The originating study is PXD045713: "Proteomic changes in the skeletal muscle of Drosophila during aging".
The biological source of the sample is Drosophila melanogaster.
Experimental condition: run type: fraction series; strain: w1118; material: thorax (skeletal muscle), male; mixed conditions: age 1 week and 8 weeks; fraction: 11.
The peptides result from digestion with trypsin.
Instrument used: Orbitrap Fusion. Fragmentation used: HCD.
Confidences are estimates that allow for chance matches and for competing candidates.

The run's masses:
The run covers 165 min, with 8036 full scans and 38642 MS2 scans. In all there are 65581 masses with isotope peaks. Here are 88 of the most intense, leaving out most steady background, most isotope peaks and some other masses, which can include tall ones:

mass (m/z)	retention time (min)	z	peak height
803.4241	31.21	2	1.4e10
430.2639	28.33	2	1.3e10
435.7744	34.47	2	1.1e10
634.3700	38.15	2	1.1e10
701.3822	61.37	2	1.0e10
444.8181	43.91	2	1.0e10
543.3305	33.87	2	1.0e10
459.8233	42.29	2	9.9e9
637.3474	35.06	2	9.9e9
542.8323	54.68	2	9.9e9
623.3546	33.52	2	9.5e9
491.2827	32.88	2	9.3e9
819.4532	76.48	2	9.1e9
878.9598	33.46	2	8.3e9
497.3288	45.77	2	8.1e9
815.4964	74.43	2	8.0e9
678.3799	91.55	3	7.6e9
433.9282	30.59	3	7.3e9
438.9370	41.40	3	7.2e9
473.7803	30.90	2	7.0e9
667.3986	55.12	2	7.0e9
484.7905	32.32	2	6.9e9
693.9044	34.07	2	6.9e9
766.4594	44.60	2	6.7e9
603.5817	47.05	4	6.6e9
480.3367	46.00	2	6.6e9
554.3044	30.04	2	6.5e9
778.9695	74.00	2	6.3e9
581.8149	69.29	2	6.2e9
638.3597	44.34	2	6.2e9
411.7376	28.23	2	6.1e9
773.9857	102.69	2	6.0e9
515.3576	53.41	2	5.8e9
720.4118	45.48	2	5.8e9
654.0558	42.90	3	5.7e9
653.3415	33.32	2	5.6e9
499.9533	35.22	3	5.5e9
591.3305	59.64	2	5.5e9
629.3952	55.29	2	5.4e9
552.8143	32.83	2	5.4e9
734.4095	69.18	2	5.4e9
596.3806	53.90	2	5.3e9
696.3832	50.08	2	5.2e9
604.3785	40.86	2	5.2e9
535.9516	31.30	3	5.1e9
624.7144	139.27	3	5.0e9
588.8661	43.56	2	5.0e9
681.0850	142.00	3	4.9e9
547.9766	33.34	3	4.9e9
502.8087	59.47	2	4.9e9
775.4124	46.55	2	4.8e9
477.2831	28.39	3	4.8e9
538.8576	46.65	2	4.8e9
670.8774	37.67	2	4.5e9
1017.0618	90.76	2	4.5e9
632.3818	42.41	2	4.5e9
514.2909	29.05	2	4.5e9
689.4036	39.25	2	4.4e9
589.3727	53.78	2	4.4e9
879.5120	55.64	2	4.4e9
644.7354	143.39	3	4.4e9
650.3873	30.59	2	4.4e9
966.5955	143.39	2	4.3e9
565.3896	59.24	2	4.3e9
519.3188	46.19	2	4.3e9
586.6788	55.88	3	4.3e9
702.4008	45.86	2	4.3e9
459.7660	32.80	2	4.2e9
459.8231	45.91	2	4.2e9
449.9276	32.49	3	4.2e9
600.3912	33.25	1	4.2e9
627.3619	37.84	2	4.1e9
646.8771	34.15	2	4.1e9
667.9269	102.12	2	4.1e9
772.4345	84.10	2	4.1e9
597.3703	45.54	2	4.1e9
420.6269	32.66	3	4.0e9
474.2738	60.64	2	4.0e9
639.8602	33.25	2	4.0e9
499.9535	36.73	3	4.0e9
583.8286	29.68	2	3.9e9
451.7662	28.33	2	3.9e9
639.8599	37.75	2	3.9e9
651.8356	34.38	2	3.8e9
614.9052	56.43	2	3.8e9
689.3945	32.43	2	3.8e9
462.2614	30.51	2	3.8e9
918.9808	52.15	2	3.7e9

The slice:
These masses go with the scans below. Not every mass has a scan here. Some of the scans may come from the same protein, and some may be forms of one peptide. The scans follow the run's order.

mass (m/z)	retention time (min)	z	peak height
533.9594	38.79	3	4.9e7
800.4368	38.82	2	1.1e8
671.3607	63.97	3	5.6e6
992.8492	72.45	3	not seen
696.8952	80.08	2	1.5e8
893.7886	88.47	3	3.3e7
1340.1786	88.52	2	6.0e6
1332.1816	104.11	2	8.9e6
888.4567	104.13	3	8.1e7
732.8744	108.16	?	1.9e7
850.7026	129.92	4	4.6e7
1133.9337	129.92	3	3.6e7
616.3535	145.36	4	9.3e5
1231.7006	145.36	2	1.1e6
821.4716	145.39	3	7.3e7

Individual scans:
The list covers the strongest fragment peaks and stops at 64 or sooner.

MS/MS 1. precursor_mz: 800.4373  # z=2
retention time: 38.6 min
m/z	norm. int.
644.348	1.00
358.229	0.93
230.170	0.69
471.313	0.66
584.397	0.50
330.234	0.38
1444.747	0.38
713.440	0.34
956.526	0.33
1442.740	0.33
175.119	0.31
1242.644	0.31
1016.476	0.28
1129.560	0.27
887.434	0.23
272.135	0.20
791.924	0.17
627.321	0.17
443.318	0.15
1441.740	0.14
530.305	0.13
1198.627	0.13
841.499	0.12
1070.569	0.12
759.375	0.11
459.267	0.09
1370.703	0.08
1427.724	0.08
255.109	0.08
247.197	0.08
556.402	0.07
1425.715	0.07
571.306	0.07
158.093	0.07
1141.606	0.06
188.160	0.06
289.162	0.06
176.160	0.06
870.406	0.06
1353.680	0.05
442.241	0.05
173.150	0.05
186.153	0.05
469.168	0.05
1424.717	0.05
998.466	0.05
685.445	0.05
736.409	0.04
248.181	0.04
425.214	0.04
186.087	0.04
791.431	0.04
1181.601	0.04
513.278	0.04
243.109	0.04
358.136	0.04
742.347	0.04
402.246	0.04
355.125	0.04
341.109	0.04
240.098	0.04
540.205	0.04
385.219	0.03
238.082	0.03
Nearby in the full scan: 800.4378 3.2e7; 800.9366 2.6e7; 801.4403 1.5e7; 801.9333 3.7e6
Rank 1: (+229.16)-QLIEQDNAGLNR
Match confidence: 99%
Fragment ions: 158.093 = y1-NH3+, 175.119 = y1+, 186.087 = int. NA, 230.170 = whole tag, 243.109 = int. NAG, 272.135 = y2-NH3+, 289.162 = y2+, 330.234 = a1+, 358.136 = int. QDN, 358.229 = b1+, 385.219 = y3-NH3+, 402.246 = y3+, 442.241 = y4-NH3+, 443.318 = a2+, 459.267 = y4+, 471.313 = b2+, 513.278 = y5-NH3+, 530.305 = y5+, 556.402 = a3+, 584.397 = b3+, 627.321 = y6-NH3+, 644.348 = y6+, 685.445 = a4+, 713.440 = b4+, 742.347 = y7-NH3+, 759.375 = y7+, 791.431 = prec-H2O++, 791.924 = prec-NH3++, 841.499 = b5+, 870.406 = y8-NH3+, 887.434 = y8+, 956.526 = b6+, 998.466 = y9-H2O+, 1016.476 = y9+, 1070.569 = b7+, 1129.560 = y10+, 1141.606 = b8+, 1181.601 = b9-NH3+, 1198.627 = b9+, 1242.644 = y11+

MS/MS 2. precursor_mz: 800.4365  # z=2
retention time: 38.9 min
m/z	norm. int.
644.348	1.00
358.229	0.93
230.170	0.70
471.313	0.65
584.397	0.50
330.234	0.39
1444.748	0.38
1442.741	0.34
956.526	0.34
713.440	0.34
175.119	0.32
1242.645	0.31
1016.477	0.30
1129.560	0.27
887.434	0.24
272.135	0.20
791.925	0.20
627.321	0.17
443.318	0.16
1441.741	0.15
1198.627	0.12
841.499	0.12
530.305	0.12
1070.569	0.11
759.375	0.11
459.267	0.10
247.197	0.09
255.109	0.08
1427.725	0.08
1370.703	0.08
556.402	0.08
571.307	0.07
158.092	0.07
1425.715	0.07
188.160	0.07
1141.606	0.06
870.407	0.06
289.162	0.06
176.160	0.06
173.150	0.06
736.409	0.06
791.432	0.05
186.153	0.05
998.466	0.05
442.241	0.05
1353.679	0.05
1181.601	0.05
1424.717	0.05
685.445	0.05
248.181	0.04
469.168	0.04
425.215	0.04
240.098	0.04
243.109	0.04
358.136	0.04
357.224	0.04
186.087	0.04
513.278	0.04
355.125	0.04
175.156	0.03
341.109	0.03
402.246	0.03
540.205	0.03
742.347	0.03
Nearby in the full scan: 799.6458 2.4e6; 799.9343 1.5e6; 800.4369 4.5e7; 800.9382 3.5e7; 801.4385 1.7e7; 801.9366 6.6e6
Same precursor as scan 1 and at about the same time. The peaks in common include scan 1's y4+, y5+, y6+, y7+, y8+, y9+, y10+ and y11+.
Rank 1: (+229.16)-QLIEQDNAGLNR
Match confidence: 99%
Fragment ions: 158.092 = y1-NH3+, 175.119 = y1+, 186.087 = int. NA, 230.170 = whole tag, 243.109 = int. NAG, 272.135 = y2-NH3+, 289.162 = y2+, 330.234 = a1+, 358.136 = int. QDN, 358.229 = b1+, 402.246 = y3+, 442.241 = y4-NH3+, 443.318 = a2+, 459.267 = y4+, 471.313 = b2+, 513.278 = y5-NH3+, 530.305 = y5+, 556.402 = a3+, 584.397 = b3+, 627.321 = y6-NH3+, 644.348 = y6+, 685.445 = a4+, 713.440 = b4+, 742.347 = y7-NH3+, 759.375 = y7+, 791.432 = prec-H2O++, 791.925 = prec-NH3++, 841.499 = b5+, 870.407 = y8-NH3+, 887.434 = y8+, 956.526 = b6+, 998.466 = y9-H2O+, 1016.477 = y9+, 1070.569 = b7+, 1129.560 = y10+, 1141.606 = b8+, 1181.601 = b9-NH3+, 1198.627 = b9+, 1242.645 = y11+

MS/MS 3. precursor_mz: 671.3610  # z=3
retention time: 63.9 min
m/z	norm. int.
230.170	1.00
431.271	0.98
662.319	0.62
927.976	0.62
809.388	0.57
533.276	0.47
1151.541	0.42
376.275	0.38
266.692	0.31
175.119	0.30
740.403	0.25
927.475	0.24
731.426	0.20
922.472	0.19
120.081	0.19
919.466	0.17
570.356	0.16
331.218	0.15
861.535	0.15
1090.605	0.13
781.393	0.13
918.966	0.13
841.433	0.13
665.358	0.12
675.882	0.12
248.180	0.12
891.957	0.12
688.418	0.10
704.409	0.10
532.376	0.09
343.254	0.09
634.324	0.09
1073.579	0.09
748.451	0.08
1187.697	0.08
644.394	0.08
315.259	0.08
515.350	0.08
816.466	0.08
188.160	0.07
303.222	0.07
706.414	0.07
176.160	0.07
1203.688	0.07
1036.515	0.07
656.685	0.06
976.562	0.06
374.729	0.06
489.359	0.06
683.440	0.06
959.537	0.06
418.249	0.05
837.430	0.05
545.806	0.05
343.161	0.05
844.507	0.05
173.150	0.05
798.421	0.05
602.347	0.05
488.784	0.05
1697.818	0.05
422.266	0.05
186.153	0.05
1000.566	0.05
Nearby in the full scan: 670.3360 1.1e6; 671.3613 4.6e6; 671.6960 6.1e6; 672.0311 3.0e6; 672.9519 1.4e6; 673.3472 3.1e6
Rank 1: (+229.16)-TSDEFLNDLSEK(+229.16)R
Match confidence: 99%
Fragment ions: 120.081 = immonium F, 175.119 = y1+, 230.170 = whole tag, 266.692 = y2++, 303.222 = a1+, 331.218 = b1+, 343.161 = int. LND, 374.729 = y4++, 418.249 = b2+, 422.266 = y5-H2O++, 431.271 = y5++, 488.784 = y6++, 515.350 = y2-NH3+, 532.376 = y2+, 533.276 = b3+, 545.806 = y7++, 602.347 = y8++, 634.324 = a4+, 644.394 = y3-NH3+, 662.319 = b4+, 665.358 = prec-H2O+++, 675.882 = y9++, 731.426 = y4-NH3+, 740.403 = y10++, 748.451 = y4+, 781.393 = a5+, 809.388 = b5+, 841.433 = y12++, 844.507 = y5-NH3+, 861.535 = y5+, 922.472 = b6+, 959.537 = y6-NH3+, 976.562 = y6+, 1036.515 = b7+, 1073.579 = y7-NH3+, 1090.605 = y7+, 1151.541 = b8+, 1203.688 = y8+

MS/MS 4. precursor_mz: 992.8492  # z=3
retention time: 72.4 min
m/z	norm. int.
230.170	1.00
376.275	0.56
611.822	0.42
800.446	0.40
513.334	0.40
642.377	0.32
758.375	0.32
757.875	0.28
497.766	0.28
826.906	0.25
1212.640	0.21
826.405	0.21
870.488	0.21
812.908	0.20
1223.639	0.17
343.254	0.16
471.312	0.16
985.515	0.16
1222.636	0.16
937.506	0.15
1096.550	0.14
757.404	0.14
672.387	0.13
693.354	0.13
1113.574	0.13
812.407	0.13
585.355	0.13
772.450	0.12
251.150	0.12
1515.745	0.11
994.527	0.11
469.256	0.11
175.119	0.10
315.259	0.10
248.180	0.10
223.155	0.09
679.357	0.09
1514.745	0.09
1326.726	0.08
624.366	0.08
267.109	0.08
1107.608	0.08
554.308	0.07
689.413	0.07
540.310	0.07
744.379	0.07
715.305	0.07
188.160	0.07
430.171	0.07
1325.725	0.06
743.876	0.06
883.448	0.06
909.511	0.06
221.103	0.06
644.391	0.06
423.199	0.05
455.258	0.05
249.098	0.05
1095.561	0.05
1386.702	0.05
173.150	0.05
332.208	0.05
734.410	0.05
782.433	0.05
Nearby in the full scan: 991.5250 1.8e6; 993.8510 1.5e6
Rank 1: (+229.16)-LQNSQHGIDYEHLVQDLDEHK(+229.16)
Match confidence: 99%
Fragment ions: 223.155 = int. HL-CO, 230.170 = whole tag, 249.098 = int. EH-H2O, 251.150 = int. HL, 267.109 = int. EH, 315.259 = a1+, 343.254 = b1+, 376.275 = y1+, 423.199 = int. HGID, 430.171 = int. YEH, 469.256 = b6++, 471.312 = b2+, 497.766 = b7++, 513.334 = y2+, 554.308 = b8++, 585.355 = b3+, 611.822 = b9++, 624.366 = y3-H2O+, 642.377 = y3+, 644.391 = a4+, 672.387 = b4+, 693.354 = b10++, 757.404 = y4+, 757.875 = b11++, 758.375 = b11++ 13C, 772.450 = a5+, 782.433 = b5-H2O+, 800.446 = b5+, 826.405 = b12++, 826.906 = b12++ 13C, 870.488 = y5+, 909.511 = a6+, 937.506 = b6+, 985.515 = y6+, 994.527 = b7+, 1095.561 = y7-H2O+, 1096.550 = y7-NH3+, 1107.608 = b8+, 1113.574 = y7+, 1212.640 = y8+, 1222.636 = b9+, 1223.639 = b9+ 13C, 1325.725 = y9+, 1326.726 = y9+ 13C, 1514.745 = b11+, 1515.745 = b11+ 13C

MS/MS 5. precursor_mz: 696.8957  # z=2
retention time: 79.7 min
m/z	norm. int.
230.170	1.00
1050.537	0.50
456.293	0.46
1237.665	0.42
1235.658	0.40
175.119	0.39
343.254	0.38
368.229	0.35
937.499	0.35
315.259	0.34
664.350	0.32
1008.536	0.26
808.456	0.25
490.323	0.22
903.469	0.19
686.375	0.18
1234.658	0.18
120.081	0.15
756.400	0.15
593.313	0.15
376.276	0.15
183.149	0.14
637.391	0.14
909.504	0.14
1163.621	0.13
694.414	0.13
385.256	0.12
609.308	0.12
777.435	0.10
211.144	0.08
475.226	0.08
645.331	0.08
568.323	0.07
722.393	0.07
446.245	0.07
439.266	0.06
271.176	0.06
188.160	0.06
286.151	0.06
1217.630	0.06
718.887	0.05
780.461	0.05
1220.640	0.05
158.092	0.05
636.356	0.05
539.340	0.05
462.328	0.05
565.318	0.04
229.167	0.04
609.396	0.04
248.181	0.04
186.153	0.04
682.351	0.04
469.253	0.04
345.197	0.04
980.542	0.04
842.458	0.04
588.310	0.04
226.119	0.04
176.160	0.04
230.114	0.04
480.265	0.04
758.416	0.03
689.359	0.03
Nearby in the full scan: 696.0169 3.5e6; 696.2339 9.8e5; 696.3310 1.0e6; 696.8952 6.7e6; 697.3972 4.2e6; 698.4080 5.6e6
Rank 1: (+229.16)-IFFGNEAPIR
Match confidence: 99%
Fragment ions: 120.081 = immonium F, 158.092 = y1-NH3+, 175.119 = y1+, 183.149 = int. PI-CO, 211.144 = int. PI, 230.170 = whole tag, 271.176 = y2-NH3+, 315.259 = a1+, 343.254 = b1+, 368.229 = y3-NH3+, 385.256 = y3+, 439.266 = y4-NH3+, 456.293 = y4+, 462.328 = a2+, 490.323 = b2+, 609.396 = a3+, 637.391 = b3+, 682.351 = y6-NH3+, 694.414 = b4+, 756.400 = y7+, 780.461 = a5+, 808.456 = b5+, 903.469 = y8+, 909.504 = a6+, 937.499 = b6+, 980.542 = a7+, 1008.536 = b7+, 1050.537 = y9+

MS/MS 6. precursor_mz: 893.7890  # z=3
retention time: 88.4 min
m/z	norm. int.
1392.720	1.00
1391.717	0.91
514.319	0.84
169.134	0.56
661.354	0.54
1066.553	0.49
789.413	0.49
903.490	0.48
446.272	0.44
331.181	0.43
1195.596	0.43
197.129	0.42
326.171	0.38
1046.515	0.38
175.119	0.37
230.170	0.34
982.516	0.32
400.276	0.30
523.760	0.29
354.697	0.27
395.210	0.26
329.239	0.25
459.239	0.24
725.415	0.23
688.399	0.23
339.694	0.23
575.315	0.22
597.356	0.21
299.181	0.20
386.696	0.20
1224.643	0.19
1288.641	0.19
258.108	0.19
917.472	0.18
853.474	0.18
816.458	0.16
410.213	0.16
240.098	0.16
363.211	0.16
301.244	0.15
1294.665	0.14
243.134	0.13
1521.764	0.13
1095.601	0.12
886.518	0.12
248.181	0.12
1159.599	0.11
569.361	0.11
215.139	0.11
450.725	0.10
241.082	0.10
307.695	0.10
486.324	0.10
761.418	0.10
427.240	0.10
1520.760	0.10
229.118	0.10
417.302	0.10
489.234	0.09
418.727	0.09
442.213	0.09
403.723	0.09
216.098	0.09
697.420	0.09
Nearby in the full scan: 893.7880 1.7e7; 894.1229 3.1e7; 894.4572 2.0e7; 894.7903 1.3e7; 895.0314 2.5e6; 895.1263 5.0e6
Rank 1: (+229.16)-VANM(+15.99)QQELEPVEYSQLESALR
Match confidence: 99%
Fragment ions: 169.134 = int. PV-CO, 175.119 = y1+, 197.129 = int. PV, 215.139 = int. EL-CO, 216.098 = int. SQ, 229.118 = int. VE, 230.170 = whole tag, 240.098 = int. QE-H2O, 243.134 = int. EL, 258.108 = int. QE, 301.244 = a1+, 326.171 = int. EPV, 329.239 = b1+, 400.276 = b2+, 446.272 = y4+, 486.324 = a3+, 489.234 = int. PVEY, 514.319 = b3+, 575.315 = y5+, 597.356 = b4-CH4SO+, 661.354 = b4+, 688.399 = y6+, 725.415 = b5-CH4SO+, 761.418 = a5+, 789.413 = b5+, 816.458 = y7+, 853.474 = b6-CH4SO+, 903.490 = y8+, 917.472 = b6+, 982.516 = b7-CH4SO+, 1046.515 = b7+, 1066.553 = y9+, 1095.601 = b8-CH4SO+, 1159.599 = b8+, 1195.596 = y10+, 1224.643 = b9-CH4SO+, 1288.641 = b9+, 1294.665 = y11+, 1391.717 = y12+, 1392.720 = y12+ 13C, 1520.760 = y13+, 1521.764 = y13+ 13C

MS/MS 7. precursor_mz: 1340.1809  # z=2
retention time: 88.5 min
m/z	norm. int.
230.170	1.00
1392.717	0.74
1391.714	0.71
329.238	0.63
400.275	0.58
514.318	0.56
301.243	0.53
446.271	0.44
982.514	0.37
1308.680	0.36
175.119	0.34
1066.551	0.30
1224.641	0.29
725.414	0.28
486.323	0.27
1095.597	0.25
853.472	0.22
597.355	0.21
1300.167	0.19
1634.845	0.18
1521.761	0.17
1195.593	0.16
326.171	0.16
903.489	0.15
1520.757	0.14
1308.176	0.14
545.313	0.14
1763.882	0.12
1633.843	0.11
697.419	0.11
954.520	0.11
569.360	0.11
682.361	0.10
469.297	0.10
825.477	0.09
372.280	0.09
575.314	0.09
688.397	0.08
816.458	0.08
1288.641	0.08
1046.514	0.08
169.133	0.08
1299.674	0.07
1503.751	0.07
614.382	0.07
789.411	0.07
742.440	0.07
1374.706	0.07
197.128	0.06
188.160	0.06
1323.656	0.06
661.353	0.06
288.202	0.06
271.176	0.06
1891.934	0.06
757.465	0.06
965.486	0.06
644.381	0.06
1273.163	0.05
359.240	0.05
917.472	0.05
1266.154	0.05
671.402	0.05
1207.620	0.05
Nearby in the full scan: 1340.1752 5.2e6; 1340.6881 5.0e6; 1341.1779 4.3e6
Same neutral mass as scan 6, in a different charge state and at about the same time. Recurring here: that scan's y5+, y6+, y7+, y8+, y9+, y10+, y12+ and y13+.
Rank 1: (+229.16)-VANM(+15.99)QQELEPVEYSQLESALR
Match confidence: 99%
Fragment ions: 169.133 = int. PV-CO, 175.119 = y1+, 197.128 = int. PV, 230.170 = whole tag, 271.176 = y2-NH3+, 288.202 = y2+, 301.243 = a1+, 326.171 = int. EPV, 329.238 = b1+, 359.240 = y3+, 372.280 = a2+, 400.275 = b2+, 446.271 = y4+, 486.323 = a3+, 514.318 = b3+, 575.314 = y5+, 597.355 = b4-CH4SO+, 661.353 = b4+, 688.397 = y6+, 725.414 = b5-CH4SO+, 789.411 = b5+, 816.458 = y7+, 853.472 = b6-CH4SO+, 903.489 = y8+, 917.472 = b6+, 982.514 = b7-CH4SO+, 1046.514 = b7+, 1066.551 = y9+, 1095.597 = b8-CH4SO+, 1195.593 = y10+, 1224.641 = b9-CH4SO+, 1288.641 = b9+, 1308.176 = prec-CH4SO++, 1308.680 = prec-CH4SO++ 13C, 1391.714 = y12+, 1392.717 = y12+ 13C, 1520.757 = y13+, 1521.761 = y13+ 13C, 1633.843 = y14+, 1634.845 = y14+ 13C

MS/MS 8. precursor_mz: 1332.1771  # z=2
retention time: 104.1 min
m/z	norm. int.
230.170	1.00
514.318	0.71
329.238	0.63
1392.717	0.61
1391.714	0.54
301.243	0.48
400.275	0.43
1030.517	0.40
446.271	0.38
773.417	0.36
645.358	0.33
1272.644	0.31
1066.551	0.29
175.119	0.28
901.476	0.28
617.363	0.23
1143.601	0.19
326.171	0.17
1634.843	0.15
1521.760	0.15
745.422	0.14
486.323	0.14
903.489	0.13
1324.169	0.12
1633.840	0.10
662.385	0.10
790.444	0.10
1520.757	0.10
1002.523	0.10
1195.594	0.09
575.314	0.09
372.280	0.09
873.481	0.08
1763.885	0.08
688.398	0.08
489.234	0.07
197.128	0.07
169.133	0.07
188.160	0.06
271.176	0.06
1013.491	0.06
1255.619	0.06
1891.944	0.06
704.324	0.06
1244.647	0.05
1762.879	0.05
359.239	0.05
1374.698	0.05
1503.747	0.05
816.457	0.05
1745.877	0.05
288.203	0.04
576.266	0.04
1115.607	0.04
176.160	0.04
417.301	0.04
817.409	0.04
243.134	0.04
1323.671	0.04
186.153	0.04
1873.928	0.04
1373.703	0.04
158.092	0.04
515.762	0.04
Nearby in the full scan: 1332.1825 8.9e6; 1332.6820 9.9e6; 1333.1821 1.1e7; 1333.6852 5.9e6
Relative to scan 6, this peptide measures about 16.01 Da lighter. Recurring here: that scan's y5+, y6+, y7+, y8+, y9+, y10+, y12+ and y13+. Moved by the same mass: that scan's b4+ to 645.358, b5+ to 773.417, b6+ to 901.476, b7+ to 1030.517, b8+ to 1143.601.
Rank 1: (+229.16)-VANMQQELEPVEYSQLESALR
Match confidence: 99%
Fragment ions: 158.092 = y1-NH3+, 169.133 = int. PV-CO, 175.119 = y1+, 197.128 = int. PV, 230.170 = whole tag, 243.134 = int. EL, 271.176 = y2-NH3+, 288.203 = y2+, 301.243 = a1+, 326.171 = int. EPV, 329.238 = b1+, 359.239 = y3+, 372.280 = a2+, 400.275 = b2+, 446.271 = y4+, 486.323 = a3+, 489.234 = int. PVEY, 514.318 = b3+, 575.314 = y5+, 576.266 = int. PVEYS, 617.363 = a4+, 645.358 = b4+, 688.398 = y6+, 704.324 = int. PVEYSQ, 745.422 = a5+, 773.417 = b5+, 816.457 = y7+, 873.481 = a6+, 901.476 = b6+, 903.489 = y8+, 1002.523 = a7+, 1013.491 = b7-NH3+, 1030.517 = b7+, 1066.551 = y9+, 1115.607 = a8+, 1143.601 = b8+, 1195.594 = y10+, 1244.647 = a9+, 1255.619 = b9-NH3+, 1272.644 = b9+, 1323.671 = prec-NH3++, 1324.169 = prec-NH3++ 13C, 1373.703 = y12-H2O+, 1374.698 = y12-NH3+, 1391.714 = y12+, 1392.717 = y12+ 13C, 1520.757 = y13+, 1521.760 = y13+ 13C, 1633.840 = y14+, 1634.843 = y14+ 13C, 1762.879 = y15+, 1763.885 = y15+ 13C, 1873.928 = y16-NH3+

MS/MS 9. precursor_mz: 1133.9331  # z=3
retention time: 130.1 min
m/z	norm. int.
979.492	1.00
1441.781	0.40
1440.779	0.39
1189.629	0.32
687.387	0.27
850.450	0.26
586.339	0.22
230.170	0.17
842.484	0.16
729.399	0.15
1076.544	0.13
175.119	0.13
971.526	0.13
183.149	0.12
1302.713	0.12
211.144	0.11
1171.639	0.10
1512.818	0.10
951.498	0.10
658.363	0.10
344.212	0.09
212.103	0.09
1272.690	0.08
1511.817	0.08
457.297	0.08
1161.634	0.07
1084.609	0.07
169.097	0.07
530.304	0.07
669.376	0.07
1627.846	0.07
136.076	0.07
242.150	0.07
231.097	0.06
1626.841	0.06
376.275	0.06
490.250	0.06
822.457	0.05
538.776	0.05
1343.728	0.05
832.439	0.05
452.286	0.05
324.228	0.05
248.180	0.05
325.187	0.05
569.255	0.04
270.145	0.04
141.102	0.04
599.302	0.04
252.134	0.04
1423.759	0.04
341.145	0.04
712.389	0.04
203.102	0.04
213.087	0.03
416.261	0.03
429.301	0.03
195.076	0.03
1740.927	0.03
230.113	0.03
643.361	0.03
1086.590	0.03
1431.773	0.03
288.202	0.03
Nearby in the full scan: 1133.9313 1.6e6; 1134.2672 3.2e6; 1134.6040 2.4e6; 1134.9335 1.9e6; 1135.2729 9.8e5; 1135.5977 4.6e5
Rank 1: (+229.16)-NLETYEPIIQTELDAPATSLELAQNQLR
Match confidence: 99%
Fragment ions: 136.076 = immonium Y, 141.102 = int. AP-CO, 169.097 = int. AP, 175.119 = y1+, 183.149 = int. PI-CO, 203.102 = int. ET-CO, 211.144 = int. PI, 212.103 = int. QT-H2O, 213.087 = int. ET-H2O, 230.113 = int. QT, 230.170 = whole tag, 231.097 = int. ET, 242.150 = int. IQ, 252.134 = int. PAT-H2O, 270.145 = int. PAT, 288.202 = y2+, 324.228 = int. PII, 344.212 = b1+, 416.261 = y3+, 429.301 = a2+, 452.286 = int. PIIQ, 457.297 = b2+, 530.304 = y4+, 586.339 = b3+, 599.302 = int. PATSLE, 658.363 = y5+, 669.376 = b4-H2O+, 687.387 = b4+, 729.399 = y6+, 822.457 = a5+, 832.439 = b5-H2O+, 842.484 = y7+, 850.450 = b5+, 951.498 = a6+, 971.526 = y8+, 979.492 = b6+, 1076.544 = b7+, 1084.609 = y9+, 1161.634 = a8+, 1171.639 = y10+, 1189.629 = b8+, 1272.690 = y11+, 1302.713 = b9+, 1343.728 = y12+, 1423.759 = y13-NH3+, 1440.779 = y13+, 1441.781 = y13+ 13C, 1511.817 = y14+, 1512.818 = y14+ 13C, 1626.841 = y15+, 1627.846 = y15+ 13C

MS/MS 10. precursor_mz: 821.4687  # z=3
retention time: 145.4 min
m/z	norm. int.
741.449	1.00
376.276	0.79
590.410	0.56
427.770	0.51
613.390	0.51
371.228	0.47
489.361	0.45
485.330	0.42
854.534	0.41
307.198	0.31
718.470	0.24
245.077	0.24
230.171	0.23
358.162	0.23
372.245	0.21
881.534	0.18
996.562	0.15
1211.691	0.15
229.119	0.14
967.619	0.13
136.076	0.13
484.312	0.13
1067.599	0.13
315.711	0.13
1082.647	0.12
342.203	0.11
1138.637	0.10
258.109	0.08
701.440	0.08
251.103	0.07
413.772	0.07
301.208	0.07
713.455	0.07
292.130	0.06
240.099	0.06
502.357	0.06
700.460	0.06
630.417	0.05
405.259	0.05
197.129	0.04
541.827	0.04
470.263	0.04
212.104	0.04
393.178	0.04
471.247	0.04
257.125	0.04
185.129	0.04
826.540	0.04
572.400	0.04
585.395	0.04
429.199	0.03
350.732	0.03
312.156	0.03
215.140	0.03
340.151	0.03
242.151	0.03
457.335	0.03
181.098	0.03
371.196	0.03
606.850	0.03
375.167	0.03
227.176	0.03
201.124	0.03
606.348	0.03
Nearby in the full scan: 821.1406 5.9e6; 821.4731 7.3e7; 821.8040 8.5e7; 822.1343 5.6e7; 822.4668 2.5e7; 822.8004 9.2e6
Rank 1: (+229.16)-AALQQILDEIAADYQTLK(+229.16)
Match confidence: 99%
Fragment ions: 136.076 = immonium Y, 185.129 = int. AL, 197.129 = int. TL-H2O, 201.124 = int. LD-CO, 215.140 = int. TL, 227.176 = int. IL, 229.119 = int. LD, 230.171 = whole tag, 242.151 = int. LQ, 245.077 = int. DE, 257.125 = int. QQ, 258.109 = int. AAD, 292.130 = int. YQ, 301.208 = b1+, 340.151 = int. LDE-H2O, 342.203 = int. ILD, 350.732 = y4-H2O++, 358.162 = int. LDE, 371.196 = int. IAAD, 372.245 = b2+, 375.167 = int. YQT-H2O, 376.276 = y1+, 393.178 = int. YQT, 429.199 = int. DEIA, 457.335 = a3+, 470.263 = int. QILD, 471.247 = int. ILDE, 485.330 = b3+, 489.361 = y2+, 572.400 = y3-H2O+, 585.395 = a4+, 590.410 = y3+, 613.390 = b4+, 700.460 = y4-H2O+, 701.440 = y4-NH3+, 713.455 = a5+, 718.470 = y4+, 741.449 = b5+, 826.540 = a6+, 854.534 = b6+, 881.534 = y5+, 967.619 = b7+, 996.562 = y6+, 1067.599 = y7+, 1082.647 = b8+, 1138.637 = y8+, 1211.691 = b9+

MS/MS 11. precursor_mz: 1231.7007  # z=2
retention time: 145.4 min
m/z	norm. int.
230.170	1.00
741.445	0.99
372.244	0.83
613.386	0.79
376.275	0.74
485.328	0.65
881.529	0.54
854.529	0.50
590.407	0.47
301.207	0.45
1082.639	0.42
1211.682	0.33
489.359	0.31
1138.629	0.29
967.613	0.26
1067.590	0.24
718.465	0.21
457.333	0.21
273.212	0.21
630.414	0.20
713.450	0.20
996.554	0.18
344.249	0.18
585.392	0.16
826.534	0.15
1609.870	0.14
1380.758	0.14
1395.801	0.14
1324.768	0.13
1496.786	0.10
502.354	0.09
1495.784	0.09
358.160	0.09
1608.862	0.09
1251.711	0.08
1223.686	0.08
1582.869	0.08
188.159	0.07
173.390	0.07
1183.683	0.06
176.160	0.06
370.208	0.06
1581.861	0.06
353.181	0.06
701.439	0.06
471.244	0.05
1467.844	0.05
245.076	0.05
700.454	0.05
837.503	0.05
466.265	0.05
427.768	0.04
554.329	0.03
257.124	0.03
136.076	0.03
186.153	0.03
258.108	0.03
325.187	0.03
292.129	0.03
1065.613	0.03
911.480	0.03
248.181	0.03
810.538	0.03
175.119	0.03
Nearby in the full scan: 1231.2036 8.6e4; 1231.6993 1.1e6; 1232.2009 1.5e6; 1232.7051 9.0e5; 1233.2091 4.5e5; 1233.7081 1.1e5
The same neutral mass as scan 10, in a different charge state and at about the same time. The peaks in common include scan 10's y1+, y2+, y3+, y4+, y5+, y6+, y7+ and y8+.
Rank 1: (+229.16)-AALQQILDEIAADYQTLK(+229.16)
Match confidence: 99%
Fragment ions: 136.076 = immonium Y, 230.170 = whole tag, 245.076 = int. DE, 257.124 = int. QQ, 258.108 = int. AAD, 273.212 = a1+, 292.129 = int. YQ, 301.207 = b1+, 344.249 = a2+, 358.160 = int. LDE, 370.208 = int. LQQ, 372.244 = b2+, 376.275 = y1+, 457.333 = a3+, 471.244 = int. ILDE, 485.328 = b3+, 489.359 = y2+, 585.392 = a4+, 590.407 = y3+, 613.386 = b4+, 700.454 = y4-H2O+, 701.439 = y4-NH3+, 713.450 = a5+, 718.465 = y4+, 741.445 = b5+, 826.534 = a6+, 837.503 = b6-NH3+, 854.529 = b6+, 881.529 = y5+, 967.613 = b7+, 996.554 = y6+, 1065.613 = b8-NH3+, 1067.590 = y7+, 1082.639 = b8+, 1138.629 = y8+, 1183.683 = a9+, 1211.682 = b9+, 1251.711 = y9+, 1324.768 = b10+, 1380.758 = y10+, 1395.801 = b11+, 1495.784 = y11+, 1496.786 = y11+ 13C, 1581.861 = b13+, 1582.869 = b13+ 13C, 1608.862 = y12+, 1609.870 = y12+ 13C

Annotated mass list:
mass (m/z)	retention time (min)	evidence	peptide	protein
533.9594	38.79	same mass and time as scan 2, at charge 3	(+229.16)-QLIEQDNAGLNR	Msp300
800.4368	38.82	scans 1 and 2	(+229.16)-QLIEQDNAGLNR	Msp300
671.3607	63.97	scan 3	(+229.16)-TSDEFLNDLSEK(+229.16)R	Msp300
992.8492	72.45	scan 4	(+229.16)-LQNSQHGIDYEHLVQDLDEHK(+229.16)	Msp300
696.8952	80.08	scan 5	(+229.16)-IFFGNEAPIR	Msp300
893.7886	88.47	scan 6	(+229.16)-VANM(+15.99)QQELEPVEYSQLESALR	Msp300
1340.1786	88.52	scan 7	(+229.16)-VANM(+15.99)QQELEPVEYSQLESALR	Msp300
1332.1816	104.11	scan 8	(+229.16)-VANMQQELEPVEYSQLESALR	Msp300
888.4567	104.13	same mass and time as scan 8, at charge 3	(+229.16)-VANMQQELEPVEYSQLESALR	Msp300
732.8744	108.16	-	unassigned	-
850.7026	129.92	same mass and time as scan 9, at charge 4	(+229.16)-NLETYEPIIQTELDAPATSLELAQNQLR	Msp300
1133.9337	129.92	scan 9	(+229.16)-NLETYEPIIQTELDAPATSLELAQNQLR	Msp300
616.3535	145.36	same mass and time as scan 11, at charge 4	(+229.16)-AALQQILDEIAADYQTLK(+229.16)	Msp300
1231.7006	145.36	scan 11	(+229.16)-AALQQILDEIAADYQTLK(+229.16)	Msp300
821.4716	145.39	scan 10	(+229.16)-AALQQILDEIAADYQTLK(+229.16)	Msp300

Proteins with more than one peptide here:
- Scans 1, 2, 3, 4, 5, 6, 7, 8, 9, 10 and 11: 7 peptides of Muscle-specific protein 300 kDa (Msp300, M9MRD1). These scans cover residues 5924-5936, 6548-6575, 6987-7007, 7111-7128, 7579-7609 and 7738-7749 of its 12345 residues.